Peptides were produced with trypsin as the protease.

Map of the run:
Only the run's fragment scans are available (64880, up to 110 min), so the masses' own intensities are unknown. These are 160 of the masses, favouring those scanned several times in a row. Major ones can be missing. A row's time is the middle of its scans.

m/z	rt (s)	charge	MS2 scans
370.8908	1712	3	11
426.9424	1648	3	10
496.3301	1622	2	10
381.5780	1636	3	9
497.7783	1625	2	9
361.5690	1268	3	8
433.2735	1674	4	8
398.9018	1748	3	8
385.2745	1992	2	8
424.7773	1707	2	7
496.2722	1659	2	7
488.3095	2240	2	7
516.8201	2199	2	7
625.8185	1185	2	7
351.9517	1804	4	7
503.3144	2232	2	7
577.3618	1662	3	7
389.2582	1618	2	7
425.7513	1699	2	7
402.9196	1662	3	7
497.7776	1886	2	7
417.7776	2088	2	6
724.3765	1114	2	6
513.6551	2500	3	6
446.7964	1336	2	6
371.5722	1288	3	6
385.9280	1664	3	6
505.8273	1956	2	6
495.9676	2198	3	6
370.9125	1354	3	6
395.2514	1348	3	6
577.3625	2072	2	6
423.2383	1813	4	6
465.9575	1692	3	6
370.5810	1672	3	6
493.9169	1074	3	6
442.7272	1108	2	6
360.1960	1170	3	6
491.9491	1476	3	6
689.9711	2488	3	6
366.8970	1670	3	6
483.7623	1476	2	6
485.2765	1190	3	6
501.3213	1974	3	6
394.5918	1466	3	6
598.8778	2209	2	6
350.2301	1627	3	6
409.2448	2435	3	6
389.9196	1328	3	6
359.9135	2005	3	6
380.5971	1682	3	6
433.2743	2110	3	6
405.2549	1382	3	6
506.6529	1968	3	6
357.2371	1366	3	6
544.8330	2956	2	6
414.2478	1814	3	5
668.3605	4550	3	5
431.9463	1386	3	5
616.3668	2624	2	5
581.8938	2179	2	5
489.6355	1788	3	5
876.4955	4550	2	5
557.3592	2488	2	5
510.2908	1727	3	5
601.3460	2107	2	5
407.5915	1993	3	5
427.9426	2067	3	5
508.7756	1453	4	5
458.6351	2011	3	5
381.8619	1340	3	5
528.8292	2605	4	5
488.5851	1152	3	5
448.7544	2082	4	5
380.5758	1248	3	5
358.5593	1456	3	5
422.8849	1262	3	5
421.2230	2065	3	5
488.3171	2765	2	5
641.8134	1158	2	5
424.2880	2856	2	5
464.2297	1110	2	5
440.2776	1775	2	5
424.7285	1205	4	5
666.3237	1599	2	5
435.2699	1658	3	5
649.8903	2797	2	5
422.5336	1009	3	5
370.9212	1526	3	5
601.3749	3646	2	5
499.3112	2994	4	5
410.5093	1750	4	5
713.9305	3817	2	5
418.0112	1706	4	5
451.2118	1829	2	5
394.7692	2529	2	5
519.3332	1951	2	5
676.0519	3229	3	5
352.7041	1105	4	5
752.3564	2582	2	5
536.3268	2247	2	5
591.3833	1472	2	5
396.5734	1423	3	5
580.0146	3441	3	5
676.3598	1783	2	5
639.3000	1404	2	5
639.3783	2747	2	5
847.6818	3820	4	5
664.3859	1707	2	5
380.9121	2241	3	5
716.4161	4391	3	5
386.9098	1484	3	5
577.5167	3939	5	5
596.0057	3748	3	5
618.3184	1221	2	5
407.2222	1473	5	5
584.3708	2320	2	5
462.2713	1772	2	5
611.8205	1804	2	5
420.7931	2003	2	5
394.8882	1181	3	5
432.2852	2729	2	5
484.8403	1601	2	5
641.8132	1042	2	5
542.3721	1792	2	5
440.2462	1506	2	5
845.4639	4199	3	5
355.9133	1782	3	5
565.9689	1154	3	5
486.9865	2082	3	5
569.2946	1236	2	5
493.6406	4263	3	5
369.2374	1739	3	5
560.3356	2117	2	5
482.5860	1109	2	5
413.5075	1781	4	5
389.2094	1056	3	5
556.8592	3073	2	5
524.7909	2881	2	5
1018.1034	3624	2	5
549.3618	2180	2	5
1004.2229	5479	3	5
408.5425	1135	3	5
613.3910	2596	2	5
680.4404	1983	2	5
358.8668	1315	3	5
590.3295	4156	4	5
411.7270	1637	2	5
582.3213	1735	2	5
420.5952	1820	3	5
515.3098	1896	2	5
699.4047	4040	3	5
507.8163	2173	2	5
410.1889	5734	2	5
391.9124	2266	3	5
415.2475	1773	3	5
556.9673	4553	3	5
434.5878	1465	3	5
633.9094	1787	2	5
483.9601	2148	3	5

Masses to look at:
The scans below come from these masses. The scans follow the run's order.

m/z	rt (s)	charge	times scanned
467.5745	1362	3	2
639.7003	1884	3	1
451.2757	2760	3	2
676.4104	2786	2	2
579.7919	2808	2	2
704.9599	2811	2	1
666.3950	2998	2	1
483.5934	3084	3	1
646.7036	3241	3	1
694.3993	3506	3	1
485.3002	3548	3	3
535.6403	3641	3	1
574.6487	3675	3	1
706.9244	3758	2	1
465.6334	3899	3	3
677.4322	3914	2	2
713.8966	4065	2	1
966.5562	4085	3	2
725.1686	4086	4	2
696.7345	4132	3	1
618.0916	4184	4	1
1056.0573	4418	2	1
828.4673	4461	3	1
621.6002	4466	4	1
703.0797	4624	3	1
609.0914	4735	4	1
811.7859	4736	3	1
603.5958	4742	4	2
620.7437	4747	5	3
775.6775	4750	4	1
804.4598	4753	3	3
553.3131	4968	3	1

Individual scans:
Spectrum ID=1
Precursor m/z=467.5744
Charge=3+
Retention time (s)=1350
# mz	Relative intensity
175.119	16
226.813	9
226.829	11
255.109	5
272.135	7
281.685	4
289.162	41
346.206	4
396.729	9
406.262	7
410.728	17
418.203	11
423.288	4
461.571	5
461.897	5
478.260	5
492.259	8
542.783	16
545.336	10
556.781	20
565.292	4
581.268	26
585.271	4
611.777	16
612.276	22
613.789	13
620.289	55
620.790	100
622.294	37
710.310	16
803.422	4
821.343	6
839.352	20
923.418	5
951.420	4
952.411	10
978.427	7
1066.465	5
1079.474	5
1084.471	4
Sequences that fit:
1. (tmtpro)-TREEYENR (confidence 99%)
Labelled peaks:
y1	175.119
y2-NH3	272.135
b2^2	281.685
y2	289.162
b3^2	346.206
b1	406.262
b4^2	410.728
y3	418.203
p-H2O^3	461.571
p-NH3^3	461.897
b5^2	492.259
b2-NH3	545.336
b6^2	556.781
y4	581.268
y5	710.310
b4-NH3	803.422
y6-H2O	821.343
y6	839.352
y7-NH3	978.427

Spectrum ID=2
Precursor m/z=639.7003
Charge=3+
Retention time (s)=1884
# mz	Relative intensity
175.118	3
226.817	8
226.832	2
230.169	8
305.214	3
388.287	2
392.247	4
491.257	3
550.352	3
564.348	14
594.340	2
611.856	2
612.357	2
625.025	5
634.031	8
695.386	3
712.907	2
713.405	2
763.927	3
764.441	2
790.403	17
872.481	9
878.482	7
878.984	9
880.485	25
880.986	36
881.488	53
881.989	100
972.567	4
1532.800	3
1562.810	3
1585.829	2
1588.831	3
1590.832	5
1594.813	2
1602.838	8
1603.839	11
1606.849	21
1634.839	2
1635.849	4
Sequences that fit:
1. (tmtpro)-STTTK(tmtpro)PTTTGASR (confidence 90%)
Labelled peaks:
y1	175.118
whole tag	305.214
b1	392.247
y5	491.257
b5^2	564.348
b3	594.340
y9^2	611.856
y9^2 M+1	612.357
p-NH3^3	634.031
b4	695.386
y11^2	712.907
y11^2 M+1	713.405
b9^2	764.441
y8	790.403

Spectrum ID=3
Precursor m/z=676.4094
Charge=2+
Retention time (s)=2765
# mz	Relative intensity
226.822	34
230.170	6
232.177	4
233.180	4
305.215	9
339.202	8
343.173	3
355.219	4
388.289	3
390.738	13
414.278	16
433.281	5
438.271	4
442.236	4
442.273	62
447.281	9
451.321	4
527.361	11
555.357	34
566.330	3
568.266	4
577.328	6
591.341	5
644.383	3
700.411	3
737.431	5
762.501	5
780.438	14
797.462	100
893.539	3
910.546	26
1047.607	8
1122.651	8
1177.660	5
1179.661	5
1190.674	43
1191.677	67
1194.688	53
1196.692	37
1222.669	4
Sequences that fit:
1. (tmtpro)-HIPGAIVQGR (confidence 99%)
Labelled peaks:
whole tag	305.215
internal IPGA	339.202
y3-NH3	343.173
b5^2	390.738
a1	414.278
b6-H2O^2	438.271
y4-NH3	442.236
b1	442.273
b6^2	447.281
a2	527.361
b2	555.357
internal PGAIVQ	566.330
y7	700.411
y8-NH3	780.438
y8	797.462
y9	910.546

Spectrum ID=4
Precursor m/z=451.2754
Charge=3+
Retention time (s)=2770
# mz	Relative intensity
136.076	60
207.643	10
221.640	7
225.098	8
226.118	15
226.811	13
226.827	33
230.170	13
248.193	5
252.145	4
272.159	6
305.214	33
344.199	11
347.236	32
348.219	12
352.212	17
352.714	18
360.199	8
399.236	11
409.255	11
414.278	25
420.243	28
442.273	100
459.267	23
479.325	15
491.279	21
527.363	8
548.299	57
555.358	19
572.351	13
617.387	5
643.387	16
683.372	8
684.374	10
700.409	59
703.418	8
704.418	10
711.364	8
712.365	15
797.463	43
The same neutral mass as scan 3, at another charge and at about the same time. Shared peaks include that scan's b1, b2, y7 and y8.
Sequences that fit:
1. (tmtpro)-HIPGAIVQGR (confidence 99%)
Labelled peaks:
b1^2	221.640
internal PGA	226.118
whole tag	305.214
y3	360.199
y8^2	399.236
a1	414.278
b1	442.273
y4	459.267
a2	527.363
b2	555.358
y5	572.351
y6	643.387
y7	700.409
y8	797.463

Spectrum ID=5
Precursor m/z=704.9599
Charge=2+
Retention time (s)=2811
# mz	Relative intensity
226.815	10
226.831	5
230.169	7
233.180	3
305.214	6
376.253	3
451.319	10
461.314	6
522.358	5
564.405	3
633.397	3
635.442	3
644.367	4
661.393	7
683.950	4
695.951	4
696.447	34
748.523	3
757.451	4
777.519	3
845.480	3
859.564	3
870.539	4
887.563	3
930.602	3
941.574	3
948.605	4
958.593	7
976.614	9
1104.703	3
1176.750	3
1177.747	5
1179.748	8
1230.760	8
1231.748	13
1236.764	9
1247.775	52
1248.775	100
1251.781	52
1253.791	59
Sequences that fit:
1. (tmtpro)-RAEIIAK(tmtpro) (confidence 99%)
Labelled peaks:
whole tag	305.214
y1	451.319
b1	461.314
y2	522.358
a3	633.397
y3	635.442
b3-NH3	644.367
b3	661.393
p-H2O^2	695.951
p-NH3^2	696.447
y4	748.523
b4-NH3	757.451
y5-H2O	859.564
b5-NH3	870.539
b5	887.563
y6-H2O	930.602
b6-NH3	941.574
y6	948.605
b6	958.593

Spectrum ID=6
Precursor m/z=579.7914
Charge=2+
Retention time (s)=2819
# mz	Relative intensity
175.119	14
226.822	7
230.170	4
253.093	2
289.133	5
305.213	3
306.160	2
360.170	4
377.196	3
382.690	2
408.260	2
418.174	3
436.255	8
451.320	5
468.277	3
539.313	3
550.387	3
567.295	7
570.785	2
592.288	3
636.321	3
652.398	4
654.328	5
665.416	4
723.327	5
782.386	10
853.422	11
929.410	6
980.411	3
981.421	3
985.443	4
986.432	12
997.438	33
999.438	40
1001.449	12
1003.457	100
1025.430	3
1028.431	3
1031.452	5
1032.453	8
Sequences that fit:
1. (tmtpro)-MMSQAMR (confidence 99%)
Labelled peaks:
y1	175.119
y2-NH3	289.133
whole tag	305.213
y2	306.160
y3-NH3	360.170
y3	377.196
a1	408.260
internal MSQA	418.174
b1	436.255
b2	567.295
p-H2O^2	570.785
y5	592.288
b3-H2O	636.321
b3	654.328
y6	723.327
b4	782.386
b5	853.422

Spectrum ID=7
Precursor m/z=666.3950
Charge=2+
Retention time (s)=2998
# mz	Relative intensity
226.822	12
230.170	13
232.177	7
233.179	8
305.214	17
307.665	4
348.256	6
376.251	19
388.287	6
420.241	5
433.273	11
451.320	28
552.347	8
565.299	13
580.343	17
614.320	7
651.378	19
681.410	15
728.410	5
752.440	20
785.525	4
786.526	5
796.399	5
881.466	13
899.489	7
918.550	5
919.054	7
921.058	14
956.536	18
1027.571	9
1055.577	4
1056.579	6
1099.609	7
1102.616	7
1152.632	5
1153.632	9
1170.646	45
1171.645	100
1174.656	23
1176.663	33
Sequences that fit:
1. (tmtpro)-AGFATEK(tmtpro) (confidence 99%)
Labelled peaks:
whole tag	305.214
a1	348.256
b1	376.251
b2	433.273
y1	451.320
a3	552.347
b3	580.343
b4	651.378
y3	681.410
b6	881.466
y6	956.536

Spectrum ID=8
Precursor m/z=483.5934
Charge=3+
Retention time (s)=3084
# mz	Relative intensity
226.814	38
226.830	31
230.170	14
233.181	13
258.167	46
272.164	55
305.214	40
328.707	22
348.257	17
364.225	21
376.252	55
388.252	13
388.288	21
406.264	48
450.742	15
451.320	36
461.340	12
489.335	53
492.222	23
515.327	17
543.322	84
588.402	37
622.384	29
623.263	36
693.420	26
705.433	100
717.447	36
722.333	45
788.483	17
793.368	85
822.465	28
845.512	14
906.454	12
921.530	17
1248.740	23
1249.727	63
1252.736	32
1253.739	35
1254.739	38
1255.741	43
Sequences that fit:
1. (tmtpro)-THIAVMGMER (confidence 99%)
Labelled peaks:
b2^2	272.164
whole tag	305.214
b3^2	328.707
b4^2	364.225
b1	406.264
y4	492.222
a2	515.327
b2	543.322
y5	623.263
y6	722.333
y7	793.368
y8	906.454

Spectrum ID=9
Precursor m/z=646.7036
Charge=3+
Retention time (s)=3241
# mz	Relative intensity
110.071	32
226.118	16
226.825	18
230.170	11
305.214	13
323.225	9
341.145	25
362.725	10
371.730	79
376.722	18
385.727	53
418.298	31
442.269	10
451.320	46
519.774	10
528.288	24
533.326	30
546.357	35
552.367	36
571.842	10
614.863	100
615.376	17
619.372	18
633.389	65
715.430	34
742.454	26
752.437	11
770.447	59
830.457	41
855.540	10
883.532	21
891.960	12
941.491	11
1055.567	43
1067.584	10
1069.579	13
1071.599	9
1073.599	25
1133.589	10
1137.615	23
Sequences that fit:
1. (tmtpro)-LQSHLPQDYTK(tmtpro) (confidence 99%)
Labelled peaks:
Imm-H	110.071
internal PQ	226.118
whole tag	305.214
internal PQD	341.145
b4-H2O^2	376.722
b4^2	385.727
b1	418.298
b5^2	442.269
y1	451.320
y6-NH3^2	519.774
y6^2	528.288
b2	546.357
y2	552.367
b3-H2O	615.376
b3	633.389
y3	715.430
a4	742.454
b4-H2O	752.437
b4	770.447
y4	830.457
a5	855.540
b5	883.532
y5-NH3	941.491
y6	1055.567

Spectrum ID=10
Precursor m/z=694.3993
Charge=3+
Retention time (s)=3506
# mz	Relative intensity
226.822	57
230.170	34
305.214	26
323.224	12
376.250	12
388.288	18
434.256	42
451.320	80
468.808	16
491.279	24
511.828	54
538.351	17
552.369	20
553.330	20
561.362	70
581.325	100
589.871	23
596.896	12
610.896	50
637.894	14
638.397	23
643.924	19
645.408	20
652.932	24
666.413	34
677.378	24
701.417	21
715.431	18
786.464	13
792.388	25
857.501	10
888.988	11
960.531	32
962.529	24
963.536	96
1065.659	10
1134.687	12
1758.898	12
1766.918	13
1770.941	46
Sequences that fit:
1. (tmtpro)-ADWDK(tmtpro)AAYTK(tmtpro) (confidence 99%)
Labelled peaks:
whole tag	305.214
b1	376.250
y1	451.320
b2	491.279
y2	552.369
y6^2	645.408
y3	715.431
y4	786.464
b4	792.388
y5	857.501

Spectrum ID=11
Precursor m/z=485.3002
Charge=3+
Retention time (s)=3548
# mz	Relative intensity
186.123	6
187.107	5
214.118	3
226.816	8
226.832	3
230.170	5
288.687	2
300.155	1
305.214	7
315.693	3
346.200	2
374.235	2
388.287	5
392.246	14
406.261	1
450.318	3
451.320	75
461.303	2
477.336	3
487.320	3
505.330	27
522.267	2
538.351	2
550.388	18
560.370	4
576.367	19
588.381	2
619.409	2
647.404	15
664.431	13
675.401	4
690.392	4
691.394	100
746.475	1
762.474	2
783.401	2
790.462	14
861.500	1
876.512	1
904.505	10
Sequences that fit:
1. (tmtpro)-SLADVNVK(tmtpro) (confidence 99%)
Labelled peaks:
internal VN-CO	186.123
internal VN	214.118
internal LAD	300.155
whole tag	305.214
b1	392.246
y1	451.320
a2	477.336
b2-H2O	487.320
b2	505.330
y2	550.388
b3	576.367
y3-NH3	647.404
y3	664.431
b4	691.394
y4-NH3	746.475
b5	790.462
y5-NH3	861.500
a6	876.512
b6	904.505

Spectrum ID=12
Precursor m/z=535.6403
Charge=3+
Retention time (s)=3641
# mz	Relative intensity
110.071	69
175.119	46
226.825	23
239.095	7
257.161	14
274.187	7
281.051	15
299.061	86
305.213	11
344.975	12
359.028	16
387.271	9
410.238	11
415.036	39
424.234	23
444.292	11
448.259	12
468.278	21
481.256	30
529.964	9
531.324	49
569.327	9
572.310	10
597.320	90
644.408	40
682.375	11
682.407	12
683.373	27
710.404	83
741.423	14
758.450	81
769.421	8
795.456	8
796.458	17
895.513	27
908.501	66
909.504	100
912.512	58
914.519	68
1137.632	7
Sequences that fit:
1. (tmtpro)-YELHNLSAVVR (confidence 99%)
Labelled peaks:
Imm-H	110.071
y1	175.119
y2-NH3	257.161
y2	274.187
whole tag	305.213
b4^2	424.234
y4	444.292
y8^2	448.259
b1	468.278
b5^2	481.256
p-NH3^3	529.964
y5	531.324
y10^2	569.327
b7-H2O^2	572.310
b2	597.320
y6	644.408
a3	682.407
b3	710.404
y7-NH3	741.423
y7	758.450
y8	895.513
y10	1137.632

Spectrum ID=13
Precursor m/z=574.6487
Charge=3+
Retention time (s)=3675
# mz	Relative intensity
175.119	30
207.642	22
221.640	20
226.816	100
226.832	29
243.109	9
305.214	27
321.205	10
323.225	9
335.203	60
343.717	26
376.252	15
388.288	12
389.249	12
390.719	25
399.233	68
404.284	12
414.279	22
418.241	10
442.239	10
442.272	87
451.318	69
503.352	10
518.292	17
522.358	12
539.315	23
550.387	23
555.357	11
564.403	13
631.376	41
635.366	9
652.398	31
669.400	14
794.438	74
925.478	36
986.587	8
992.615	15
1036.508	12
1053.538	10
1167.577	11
Sequences that fit:
1. (tmtpro)-HLNQMYIETLR (confidence 99%)
Labelled peaks:
y1	175.119
b1^2	221.640
internal NQ	243.109
whole tag	305.214
b3^2	335.203
y3	389.249
b4-NH3^2	390.719
b4^2	399.233
a1	414.279
b1	442.272
y4	518.292
b2	555.357
y5	631.376
b3	669.400
y6	794.438
y7	925.478
y8-NH3	1036.508
y8	1053.538
y9	1167.577

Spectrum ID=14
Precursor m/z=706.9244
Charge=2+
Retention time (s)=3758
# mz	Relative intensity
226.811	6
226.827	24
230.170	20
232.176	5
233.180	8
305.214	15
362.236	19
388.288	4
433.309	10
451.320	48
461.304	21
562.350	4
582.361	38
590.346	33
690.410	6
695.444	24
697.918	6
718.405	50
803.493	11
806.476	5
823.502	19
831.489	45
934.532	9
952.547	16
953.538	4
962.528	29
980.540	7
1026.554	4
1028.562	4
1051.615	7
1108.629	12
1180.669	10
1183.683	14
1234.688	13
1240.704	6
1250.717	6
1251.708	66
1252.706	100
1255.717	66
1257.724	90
Sequences that fit:
1. (tmtpro)-GVEQLMK(tmtpro) (confidence 99%)
Labelled peaks:
whole tag	305.214
b1	362.236
a2	433.309
y1	451.320
b2	461.304
a3	562.350
y2	582.361
b3	590.346
a4	690.410
y3	695.444
p-H2O^2	697.918
b4	718.405
a5	803.493
y4-NH3	806.476
y4	823.502
b5	831.489
y5-H2O	934.532
y5	952.547
b6	962.528
y6	1051.615

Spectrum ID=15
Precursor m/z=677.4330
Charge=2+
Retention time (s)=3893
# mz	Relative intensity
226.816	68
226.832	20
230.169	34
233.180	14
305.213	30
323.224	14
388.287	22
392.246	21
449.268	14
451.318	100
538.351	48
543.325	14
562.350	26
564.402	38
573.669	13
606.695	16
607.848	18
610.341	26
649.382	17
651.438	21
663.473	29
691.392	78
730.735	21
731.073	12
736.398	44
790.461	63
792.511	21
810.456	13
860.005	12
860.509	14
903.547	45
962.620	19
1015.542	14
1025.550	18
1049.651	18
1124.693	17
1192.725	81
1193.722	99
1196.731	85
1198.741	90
Sequences that fit:
1. (tmtpro)-SGLEVLK(tmtpro) (confidence 99%)
Labelled peaks:
whole tag	305.213
b1	392.246
b2	449.268
y1	451.318
b3	562.350
y2	564.402
y3	663.473
b4	691.392
b5	790.461
y4	792.511
b6	903.547
y6	962.620

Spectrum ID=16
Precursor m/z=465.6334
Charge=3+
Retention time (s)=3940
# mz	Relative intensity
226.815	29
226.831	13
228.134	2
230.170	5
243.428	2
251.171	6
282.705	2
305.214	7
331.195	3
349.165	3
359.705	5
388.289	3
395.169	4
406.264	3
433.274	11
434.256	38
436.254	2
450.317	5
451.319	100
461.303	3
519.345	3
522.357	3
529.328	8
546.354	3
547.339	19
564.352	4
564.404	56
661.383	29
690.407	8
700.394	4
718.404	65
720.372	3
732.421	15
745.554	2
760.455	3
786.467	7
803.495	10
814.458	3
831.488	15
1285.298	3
Sequences that fit:
1. (tmtpro)-EINGLIK(tmtpro) (confidence 90%)
Labelled peaks:
internal IN	228.134
y2^2	282.705
whole tag	305.214
a1	406.264
b1	434.256
y1	451.319
a2	519.345
b2-H2O	529.328
b2	547.339
y2	564.404
b3	661.383
a4	690.407
b4-H2O	700.394
b4	718.404
a5	803.495
b5-NH3	814.458
b5	831.488

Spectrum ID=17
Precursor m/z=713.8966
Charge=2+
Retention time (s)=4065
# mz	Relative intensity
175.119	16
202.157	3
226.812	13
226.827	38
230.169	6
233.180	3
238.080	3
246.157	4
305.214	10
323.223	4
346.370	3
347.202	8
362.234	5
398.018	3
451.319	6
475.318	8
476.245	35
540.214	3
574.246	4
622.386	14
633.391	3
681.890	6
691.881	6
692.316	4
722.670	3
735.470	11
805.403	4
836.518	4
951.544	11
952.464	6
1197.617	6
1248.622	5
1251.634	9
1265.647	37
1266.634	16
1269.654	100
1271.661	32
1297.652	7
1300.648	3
Sequences that fit:
1. (tmtpro)-GLFLTDETAR (confidence 50%)
2. (tmtpro)-GIFLTDETAR (confidence 50%)
These differ only by I and L, which have the same mass.
Labelled peaks (top candidate):
y1	175.119
y2	246.157
whole tag	305.214
y3	347.202
b1	362.234
b2	475.318
y4	476.245
y5-NH3	574.246
b3	622.386
y6	692.316
b4	735.470
y7	805.403
b5	836.518
b6	951.544
y8	952.464

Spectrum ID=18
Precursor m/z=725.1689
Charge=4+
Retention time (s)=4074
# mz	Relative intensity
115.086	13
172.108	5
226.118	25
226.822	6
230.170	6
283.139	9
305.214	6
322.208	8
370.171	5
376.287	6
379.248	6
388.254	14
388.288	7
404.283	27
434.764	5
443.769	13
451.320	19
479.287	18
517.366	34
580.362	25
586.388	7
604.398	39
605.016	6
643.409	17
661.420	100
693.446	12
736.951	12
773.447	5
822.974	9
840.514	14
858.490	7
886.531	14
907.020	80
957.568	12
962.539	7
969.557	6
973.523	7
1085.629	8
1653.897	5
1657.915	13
Sequences that fit:
1. (tmtpro)-VLSGPQAQPAGDK(tmtpro)AEFIEK(tmtpro) (confidence 99%)
Labelled peaks:
internal PQ	226.118
internal GPQ	283.139
whole tag	305.214
internal SGPQ	370.171
a1	376.287
b1	404.283
y1	451.320
b2	517.366
y2	580.362
b3-H2O	586.388
b3	604.398
y11^3	605.016
b4-H2O	643.409
b4	661.420
y3	693.446
y7^2	736.951
internal PAGDK(tmtpro)	773.447
y9^2	822.974
y4	840.514
y10^2	858.490
b6	886.531
y11^2	907.020
b7	957.568
y12-NH3^2	962.539
y5	969.557
b8	1085.629

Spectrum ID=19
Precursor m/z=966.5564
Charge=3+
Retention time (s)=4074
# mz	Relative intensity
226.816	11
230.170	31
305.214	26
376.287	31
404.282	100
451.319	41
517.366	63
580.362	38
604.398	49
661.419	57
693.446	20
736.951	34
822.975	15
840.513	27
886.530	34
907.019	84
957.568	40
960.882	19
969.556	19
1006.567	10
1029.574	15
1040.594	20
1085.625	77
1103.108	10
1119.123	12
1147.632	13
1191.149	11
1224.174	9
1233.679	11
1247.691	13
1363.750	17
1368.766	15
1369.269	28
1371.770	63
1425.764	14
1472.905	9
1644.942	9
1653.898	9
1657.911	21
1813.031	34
Same neutral mass as scan 18, at another charge and at about the same time. Shared peaks include that scan's y1, y2, y3, y4, y5, y7^2, y9^2 and y11^2.
Sequences that fit:
1. (tmtpro)-VLSGPQAQPAGDK(tmtpro)AEFIEK(tmtpro) (confidence 99%)
Labelled peaks:
whole tag	305.214
a1	376.287
b1	404.282
y1	451.319
b2	517.366
y2	580.362
b3	604.398
b4	661.419
y3	693.446
y7^2	736.951
y9^2	822.975
y4	840.513
b6	886.530
y11^2	907.019
b7	957.568
p-NH3^3	960.882
y5	969.556
y13^2	1006.567
b15^2	1029.574
y6	1040.594
b8	1085.625
b16^2	1103.108
y15^2	1119.123
y16^2	1147.632
y17^2	1191.149
b18^2	1224.174
y18^2	1247.691
b12	1425.764
y7	1472.905
y9	1644.942
y11	1813.031

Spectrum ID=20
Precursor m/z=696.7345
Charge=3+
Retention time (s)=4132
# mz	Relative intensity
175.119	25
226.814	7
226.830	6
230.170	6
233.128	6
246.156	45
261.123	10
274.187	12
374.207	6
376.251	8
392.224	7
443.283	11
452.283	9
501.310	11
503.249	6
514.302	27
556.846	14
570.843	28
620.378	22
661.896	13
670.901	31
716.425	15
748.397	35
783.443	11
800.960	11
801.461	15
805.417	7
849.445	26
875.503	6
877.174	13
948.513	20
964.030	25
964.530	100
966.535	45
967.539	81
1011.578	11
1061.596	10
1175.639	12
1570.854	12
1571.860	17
Sequences that fit:
1. (tmtpro)-GRPANINLVTPYLEAR (confidence 99%)
Labelled peaks:
y1	175.119
internal PY-CO	233.128
y2	246.156
internal PY	261.123
internal PYL	374.207
b5-NH3^2	392.224
b2-NH3	501.310
internal PYLE	503.249
b7^2	514.302
b8^2	570.843
b9^2	620.378
b10-H2O^2	661.896
b10^2	670.901
y6	748.397
b5-NH3	783.443
b12^2	800.960
b12^2 M+1	801.461
y7	849.445
y8	948.513
y9	1061.596
y10	1175.639
y14	1570.854
y14 M+1	1571.860

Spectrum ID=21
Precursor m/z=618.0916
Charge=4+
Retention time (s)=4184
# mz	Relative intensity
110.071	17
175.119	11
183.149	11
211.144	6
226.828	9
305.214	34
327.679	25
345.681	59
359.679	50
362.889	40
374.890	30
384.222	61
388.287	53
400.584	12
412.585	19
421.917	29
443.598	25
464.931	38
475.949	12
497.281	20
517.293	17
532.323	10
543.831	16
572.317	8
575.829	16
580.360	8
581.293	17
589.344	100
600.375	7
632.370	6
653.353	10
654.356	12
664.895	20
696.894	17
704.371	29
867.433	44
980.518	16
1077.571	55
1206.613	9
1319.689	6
Sequences that fit:
1. (tmtpro)-M(ox)EHK(tmtpro)IEPLYDGPLFR (confidence 99%)
Labelled peaks:
Imm-H	110.071
y1	175.119
internal PL-CO	183.149
internal PL	211.144
whole tag	305.214
b3^2	359.679
b4^3	384.222
b5^3	421.917
b6^3	464.931
b7^3	497.281
b2-CH4SO	517.293
y4	532.323
y5-NH3	572.317
b4^2	575.829
b2	581.293
y5	589.344
b5^2	632.370
b3-CH4SO	654.356
b6^2	696.894
y6	704.371
y7	867.433
y8	980.518
y9	1077.571
y10	1206.613
y11	1319.689

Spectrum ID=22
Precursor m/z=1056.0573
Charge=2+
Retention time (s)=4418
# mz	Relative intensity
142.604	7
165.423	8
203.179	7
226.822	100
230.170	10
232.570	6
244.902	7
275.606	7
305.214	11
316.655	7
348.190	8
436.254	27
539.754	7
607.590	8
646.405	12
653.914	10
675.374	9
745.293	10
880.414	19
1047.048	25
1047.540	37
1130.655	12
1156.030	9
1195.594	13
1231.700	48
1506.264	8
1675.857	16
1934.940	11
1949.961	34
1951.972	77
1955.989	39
Sequences that fit:
1. (tmtpro)-MTNNDTTLQLSSVLNR (confidence 90%)
Labelled peaks:
whole tag	305.214
b1	436.254
y6	675.374
b5	880.414
p-H2O^2	1047.048
p-NH3^2	1047.540
y10	1130.655
b8	1195.594
y11	1231.700
y15	1675.857

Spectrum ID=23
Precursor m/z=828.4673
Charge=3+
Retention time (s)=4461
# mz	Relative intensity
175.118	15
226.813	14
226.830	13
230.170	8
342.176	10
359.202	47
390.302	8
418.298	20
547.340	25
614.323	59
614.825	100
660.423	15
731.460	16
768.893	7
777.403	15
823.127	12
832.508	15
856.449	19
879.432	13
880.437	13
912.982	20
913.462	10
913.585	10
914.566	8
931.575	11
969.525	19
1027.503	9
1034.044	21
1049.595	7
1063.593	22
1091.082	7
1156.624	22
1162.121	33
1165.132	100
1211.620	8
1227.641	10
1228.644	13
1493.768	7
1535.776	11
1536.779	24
Sequences that fit:
1. (tmtpro)-LEIATVPLDSGARPTLGEPSR (confidence 99%)
Labelled peaks:
y1	175.118
y3-NH3	342.176
y3	359.202
a1	390.302
b1	418.298
b2	547.340
y12^2	614.323
b3	660.423
b4	731.460
b5	832.508
y8	856.449
b6	931.575
y12	1227.641
y12 M+1	1228.644
y15-NH3	1535.776

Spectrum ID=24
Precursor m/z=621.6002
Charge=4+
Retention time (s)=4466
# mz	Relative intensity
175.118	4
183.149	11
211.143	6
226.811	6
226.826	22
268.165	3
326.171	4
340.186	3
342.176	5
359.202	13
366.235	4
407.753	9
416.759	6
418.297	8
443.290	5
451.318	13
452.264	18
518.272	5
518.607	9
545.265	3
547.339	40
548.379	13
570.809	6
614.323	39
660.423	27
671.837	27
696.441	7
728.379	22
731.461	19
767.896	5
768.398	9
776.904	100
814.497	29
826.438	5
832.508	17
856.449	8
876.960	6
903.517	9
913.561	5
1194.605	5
Same neutral mass as scan 23, at another charge and at about the same time. Shared peaks include that scan's b2, b3, b4, b5, y1, y3, y8 and y12^2.
Sequences that fit:
1. (tmtpro)-LEIATVPLDSGARPTLGEPSR (confidence 99%)
Labelled peaks:
y1	175.118
internal PL-CO	183.149
internal PL	211.143
internal PLD	326.171
y3-NH3	342.176
y3	359.202
b1	418.297
y15^3	518.272
y15^3 M+1	518.607
y5	545.265
b2	547.339
y11^2	570.809
y12^2	614.323
b3	660.423
y13^2	671.837
y14^2	728.379
b4	731.461
y15-H2O^2	767.896
y15-NH3^2	768.398
y15^2	776.904
b5-H2O	814.497
y16^2	826.438
b5	832.508
y8	856.449
y17^2	876.960
b6-H2O	913.561

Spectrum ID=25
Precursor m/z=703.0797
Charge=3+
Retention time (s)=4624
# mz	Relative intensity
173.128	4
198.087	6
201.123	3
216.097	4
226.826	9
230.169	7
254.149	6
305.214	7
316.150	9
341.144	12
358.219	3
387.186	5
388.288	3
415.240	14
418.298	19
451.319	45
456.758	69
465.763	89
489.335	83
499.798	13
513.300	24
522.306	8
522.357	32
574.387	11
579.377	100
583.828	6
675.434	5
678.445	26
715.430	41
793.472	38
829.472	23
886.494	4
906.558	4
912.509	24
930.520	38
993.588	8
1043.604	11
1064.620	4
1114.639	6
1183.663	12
Sequences that fit:
1. (tmtpro)-LAPENTLASIDVGAK(tmtpro) (confidence 99%)
Labelled peaks:
internal SI-CO	173.128
internal NT-H2O	198.087
internal SI	201.123
internal NT	216.097
whole tag	305.214
internal SID	316.150
internal PEN	341.144
internal ASID	387.186
b1	418.298
y1	451.319
b2	489.335
y2	522.357
y3	579.377
y4	678.445
b4	715.430
y5	793.472
b5	829.472
y6	906.558
b6-H2O	912.509
b6	930.520
y7	993.588
b7	1043.604
y8	1064.620
b8	1114.639
b9-H2O	1183.663

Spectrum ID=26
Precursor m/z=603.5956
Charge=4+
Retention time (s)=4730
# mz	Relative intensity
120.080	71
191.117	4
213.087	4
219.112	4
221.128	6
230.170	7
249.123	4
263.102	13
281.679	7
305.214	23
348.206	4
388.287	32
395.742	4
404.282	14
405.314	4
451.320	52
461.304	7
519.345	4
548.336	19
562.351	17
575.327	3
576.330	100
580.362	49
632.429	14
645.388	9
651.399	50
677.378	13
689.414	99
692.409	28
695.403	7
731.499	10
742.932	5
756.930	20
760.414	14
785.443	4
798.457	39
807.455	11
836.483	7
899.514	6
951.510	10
Sequences that fit:
1. (tmtpro)-VGDLFDK(tmtpro)ETFAEK(tmtpro) (confidence 99%)
Labelled peaks:
Imm-F	120.080
internal FA-CO	191.117
internal FA	219.112
internal TF-CO	221.128
internal TF	249.123
internal FD	263.102
y2-H2O^2	281.679
whole tag	305.214
b1	404.282
y1	451.320
b2	461.304
a3	548.336
y2-H2O	562.351
b3	576.330
y2	580.362
y3	651.399
internal DK(tmtpro)E	677.378
b4	689.414
b7^2	692.409
internal FDK(tmtpro)	695.403
b8^2	756.930
b9^2	807.455
b5	836.483
y5	899.514
b6	951.510

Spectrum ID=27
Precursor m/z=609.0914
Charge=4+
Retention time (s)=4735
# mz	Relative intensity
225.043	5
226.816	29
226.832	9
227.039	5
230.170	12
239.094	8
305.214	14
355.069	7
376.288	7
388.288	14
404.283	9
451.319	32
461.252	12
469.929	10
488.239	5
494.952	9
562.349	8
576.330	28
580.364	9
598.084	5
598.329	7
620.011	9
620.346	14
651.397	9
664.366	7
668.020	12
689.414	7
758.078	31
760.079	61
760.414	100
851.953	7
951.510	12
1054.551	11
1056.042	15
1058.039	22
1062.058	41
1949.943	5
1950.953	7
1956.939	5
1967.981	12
Against scan 26, this peptide measures about 21.98 Da heavier. The peaks in common include scan 26's b1, b3, b4, b6, y1, y2 and y3.
Sequences that fit:
1. (tmtpro)-VGDLFDK(tmtpro)ETFAEK(tmtpro) with a sodium ion in place of a proton (+21.982 Da); the site is not settled (confidence 90%)
Labelled peaks:
whole tag	305.214
a1	376.288
b1	404.283
y1	451.319
y7^3	494.952
y2-H2O	562.349
b3	576.330
y2	580.364
y10^3	620.011
y10^3 M+1	620.346
y3	651.397
b4	689.414
b6	951.510

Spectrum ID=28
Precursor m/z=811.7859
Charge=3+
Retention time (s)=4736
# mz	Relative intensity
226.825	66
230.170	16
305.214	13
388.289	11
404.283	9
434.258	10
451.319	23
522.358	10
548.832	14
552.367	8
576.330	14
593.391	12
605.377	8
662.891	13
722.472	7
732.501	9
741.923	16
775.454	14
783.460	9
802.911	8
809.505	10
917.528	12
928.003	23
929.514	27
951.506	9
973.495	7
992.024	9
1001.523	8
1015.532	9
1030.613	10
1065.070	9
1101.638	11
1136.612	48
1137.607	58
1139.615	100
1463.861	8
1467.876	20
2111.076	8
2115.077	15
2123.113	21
Sequences that fit:
1. (tmtpro)-VGDLFDK(tmtpro)ETFAEK(tmtpro) and a sodium ion in place of a proton (+21.982 Da), position not fixed by the fragments (confidence 40%)
Labelled peaks:
whole tag	305.214
b1	404.283
y1	451.319
b3	576.330
y7^2	741.923
y10^2	929.514
b6	951.506
b12^2	992.024
y12^2	1015.532

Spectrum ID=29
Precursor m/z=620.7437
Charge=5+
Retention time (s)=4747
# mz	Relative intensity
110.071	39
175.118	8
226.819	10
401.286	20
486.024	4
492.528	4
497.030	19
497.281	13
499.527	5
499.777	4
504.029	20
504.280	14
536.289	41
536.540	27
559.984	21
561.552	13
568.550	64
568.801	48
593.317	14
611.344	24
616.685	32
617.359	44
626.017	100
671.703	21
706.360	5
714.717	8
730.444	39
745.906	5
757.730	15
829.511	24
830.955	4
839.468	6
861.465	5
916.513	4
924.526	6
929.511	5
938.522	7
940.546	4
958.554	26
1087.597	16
Sequences that fit:
1. (tmtpro)-FVDRGERPFVLGPTHEEVITDLIR (confidence 90%)
Labelled peaks:
Imm-H	110.071
y1	175.118
y3	401.286
b12^3	559.984
y5	617.359
b14^3	626.017
b15^3	671.703
b16^3	714.717
y6	730.444
b10-NH3^2	745.906
b17^3	757.730
y7	829.511
b12-NH3^2	830.955
b12^2	839.468
b14-H2O^2	929.511
b14^2	938.522
y8-H2O	940.546
y8	958.554
y9	1087.597

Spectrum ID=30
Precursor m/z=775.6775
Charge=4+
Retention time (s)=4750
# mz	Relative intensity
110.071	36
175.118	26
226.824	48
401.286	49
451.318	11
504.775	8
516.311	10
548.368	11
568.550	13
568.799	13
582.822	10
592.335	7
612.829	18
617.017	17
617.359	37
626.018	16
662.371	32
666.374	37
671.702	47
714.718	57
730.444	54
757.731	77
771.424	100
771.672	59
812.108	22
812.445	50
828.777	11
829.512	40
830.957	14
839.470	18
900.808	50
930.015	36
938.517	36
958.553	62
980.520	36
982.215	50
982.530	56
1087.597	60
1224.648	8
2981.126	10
The same neutral mass as scan 29, at another charge and at about the same time. The peaks in common include scan 29's b17^3, y1, y3, y5, y6, y7, y8 and y9.
Sequences that fit:
1. (tmtpro)-FVDRGERPFVLGPTHEEVITDLIR (confidence 99%)
Labelled peaks:
Imm-H	110.071
y1	175.118
y3	401.286
b6^2	504.775
y4	516.311
b7^2	582.822
b13^3	592.335
y10^2	612.829
y5	617.359
b14^3	626.018
b3	666.374
b15^3	671.702
b16^3	714.718
y6	730.444
b17^3	757.731
p-NH3^4	771.424
p-NH3^4 M+1	771.672
y21^3	812.108
y21^3 M+1	812.445
y7	829.512
b12-NH3^2	830.957
b12^2	839.470
b14-NH3^2	930.015
b14^2	938.517
y8	958.553
y9	1087.597
y10	1224.648

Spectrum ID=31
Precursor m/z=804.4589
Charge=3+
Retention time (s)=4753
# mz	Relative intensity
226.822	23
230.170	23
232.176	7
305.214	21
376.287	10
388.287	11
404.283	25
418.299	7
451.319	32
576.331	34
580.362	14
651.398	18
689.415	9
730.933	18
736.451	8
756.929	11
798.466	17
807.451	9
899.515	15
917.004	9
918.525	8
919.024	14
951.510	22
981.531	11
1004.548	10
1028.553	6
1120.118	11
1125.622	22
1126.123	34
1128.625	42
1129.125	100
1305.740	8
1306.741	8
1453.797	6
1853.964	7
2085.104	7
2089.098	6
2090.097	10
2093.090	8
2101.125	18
The same neutral mass as scan 26, at another charge and at about the same time. Recurring here: that scan's b4, b6, b8^2, b9^2, y1, y2, y3 and y5.
Sequences that fit:
1. (tmtpro)-VGDLFDK(tmtpro)ETFAEK(tmtpro) (confidence 99%)
Labelled peaks:
whole tag	305.214
a1	376.287
b1	404.283
y1	451.319
b3	576.331
y2	580.362
y3	651.398
b4	689.415
y7^2	730.933
b8^2	756.929
y4	798.466
b9^2	807.451
y5	899.515
y10^2	918.525
y10^2 M+1	919.024
b6	951.510
y12^2	1004.548
y6	1028.553

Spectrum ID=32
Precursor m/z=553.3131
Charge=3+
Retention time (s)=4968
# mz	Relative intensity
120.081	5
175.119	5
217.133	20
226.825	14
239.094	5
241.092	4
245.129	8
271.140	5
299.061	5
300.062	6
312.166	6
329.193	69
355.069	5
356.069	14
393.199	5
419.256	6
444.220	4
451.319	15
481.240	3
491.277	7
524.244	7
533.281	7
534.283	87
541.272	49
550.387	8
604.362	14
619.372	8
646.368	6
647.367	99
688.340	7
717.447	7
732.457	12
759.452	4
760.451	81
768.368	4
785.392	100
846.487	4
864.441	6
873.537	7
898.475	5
Sequences that fit:
1. (tmtpro)-NDLLIPFPDGPR (confidence 99%)
Labelled peaks:
Imm-F	120.081
y1	175.119
internal PF-CO	217.133
internal PF	245.129
y5^2	271.140
y3-NH3	312.166
y3	329.193
y7^2	393.199
b1	419.256
y4	444.220
y5-NH3	524.244
b2	534.283
y5	541.272
a3	619.372
b3	647.367
y6	688.340
a4	732.457
b4	760.451
y7-NH3	768.368
y7	785.392
b5	873.537
y8	898.475

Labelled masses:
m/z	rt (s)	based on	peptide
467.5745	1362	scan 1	(tmtpro)-TREEYENR
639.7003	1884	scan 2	(tmtpro)-STTTK(tmtpro)PTTTGASR
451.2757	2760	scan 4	(tmtpro)-HIPGAIVQGR
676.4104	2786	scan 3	(tmtpro)-HIPGAIVQGR
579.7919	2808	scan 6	(tmtpro)-MMSQAMR
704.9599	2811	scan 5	(tmtpro)-RAEIIAK(tmtpro)
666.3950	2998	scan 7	(tmtpro)-AGFATEK(tmtpro)
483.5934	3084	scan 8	(tmtpro)-THIAVMGMER
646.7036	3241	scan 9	(tmtpro)-LQSHLPQDYTK(tmtpro)
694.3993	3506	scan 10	(tmtpro)-ADWDK(tmtpro)AAYTK(tmtpro)
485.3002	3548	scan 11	(tmtpro)-SLADVNVK(tmtpro)
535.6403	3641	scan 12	(tmtpro)-YELHNLSAVVR
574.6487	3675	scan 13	(tmtpro)-HLNQMYIETLR
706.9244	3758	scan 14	(tmtpro)-GVEQLMK(tmtpro)
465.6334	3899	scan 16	(tmtpro)-EINGLIK(tmtpro)
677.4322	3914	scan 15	(tmtpro)-SGLEVLK(tmtpro)
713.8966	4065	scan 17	(tmtpro)-GLFLTDETAR (I or L uncertain)
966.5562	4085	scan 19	(tmtpro)-VLSGPQAQPAGDK(tmtpro)AEFIEK(tmtpro)
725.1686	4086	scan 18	(tmtpro)-VLSGPQAQPAGDK(tmtpro)AEFIEK(tmtpro)
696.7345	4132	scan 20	(tmtpro)-GRPANINLVTPYLEAR
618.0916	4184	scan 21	(tmtpro)-M(ox)EHK(tmtpro)IEPLYDGPLFR
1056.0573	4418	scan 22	(tmtpro)-MTNNDTTLQLSSVLNR
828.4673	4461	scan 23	(tmtpro)-LEIATVPLDSGARPTLGEPSR
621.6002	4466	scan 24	(tmtpro)-LEIATVPLDSGARPTLGEPSR
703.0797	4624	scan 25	(tmtpro)-LAPENTLASIDVGAK(tmtpro)
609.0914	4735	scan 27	(tmtpro)-VGDLFDK(tmtpro)ETFAEK(tmtpro) + a sodium ion in place of a proton (+21.982 Da) (site open)
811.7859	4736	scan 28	(tmtpro)-VGDLFDK(tmtpro)ETFAEK(tmtpro) + a sodium ion in place of a proton (+21.982 Da) (site open) (only a guess)
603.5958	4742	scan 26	(tmtpro)-VGDLFDK(tmtpro)ETFAEK(tmtpro)
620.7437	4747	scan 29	(tmtpro)-FVDRGERPFVLGPTHEEVITDLIR
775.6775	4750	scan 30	(tmtpro)-FVDRGERPFVLGPTHEEVITDLIR
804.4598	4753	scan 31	(tmtpro)-VGDLFDK(tmtpro)ETFAEK(tmtpro)
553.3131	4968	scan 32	(tmtpro)-NDLLIPFPDGPR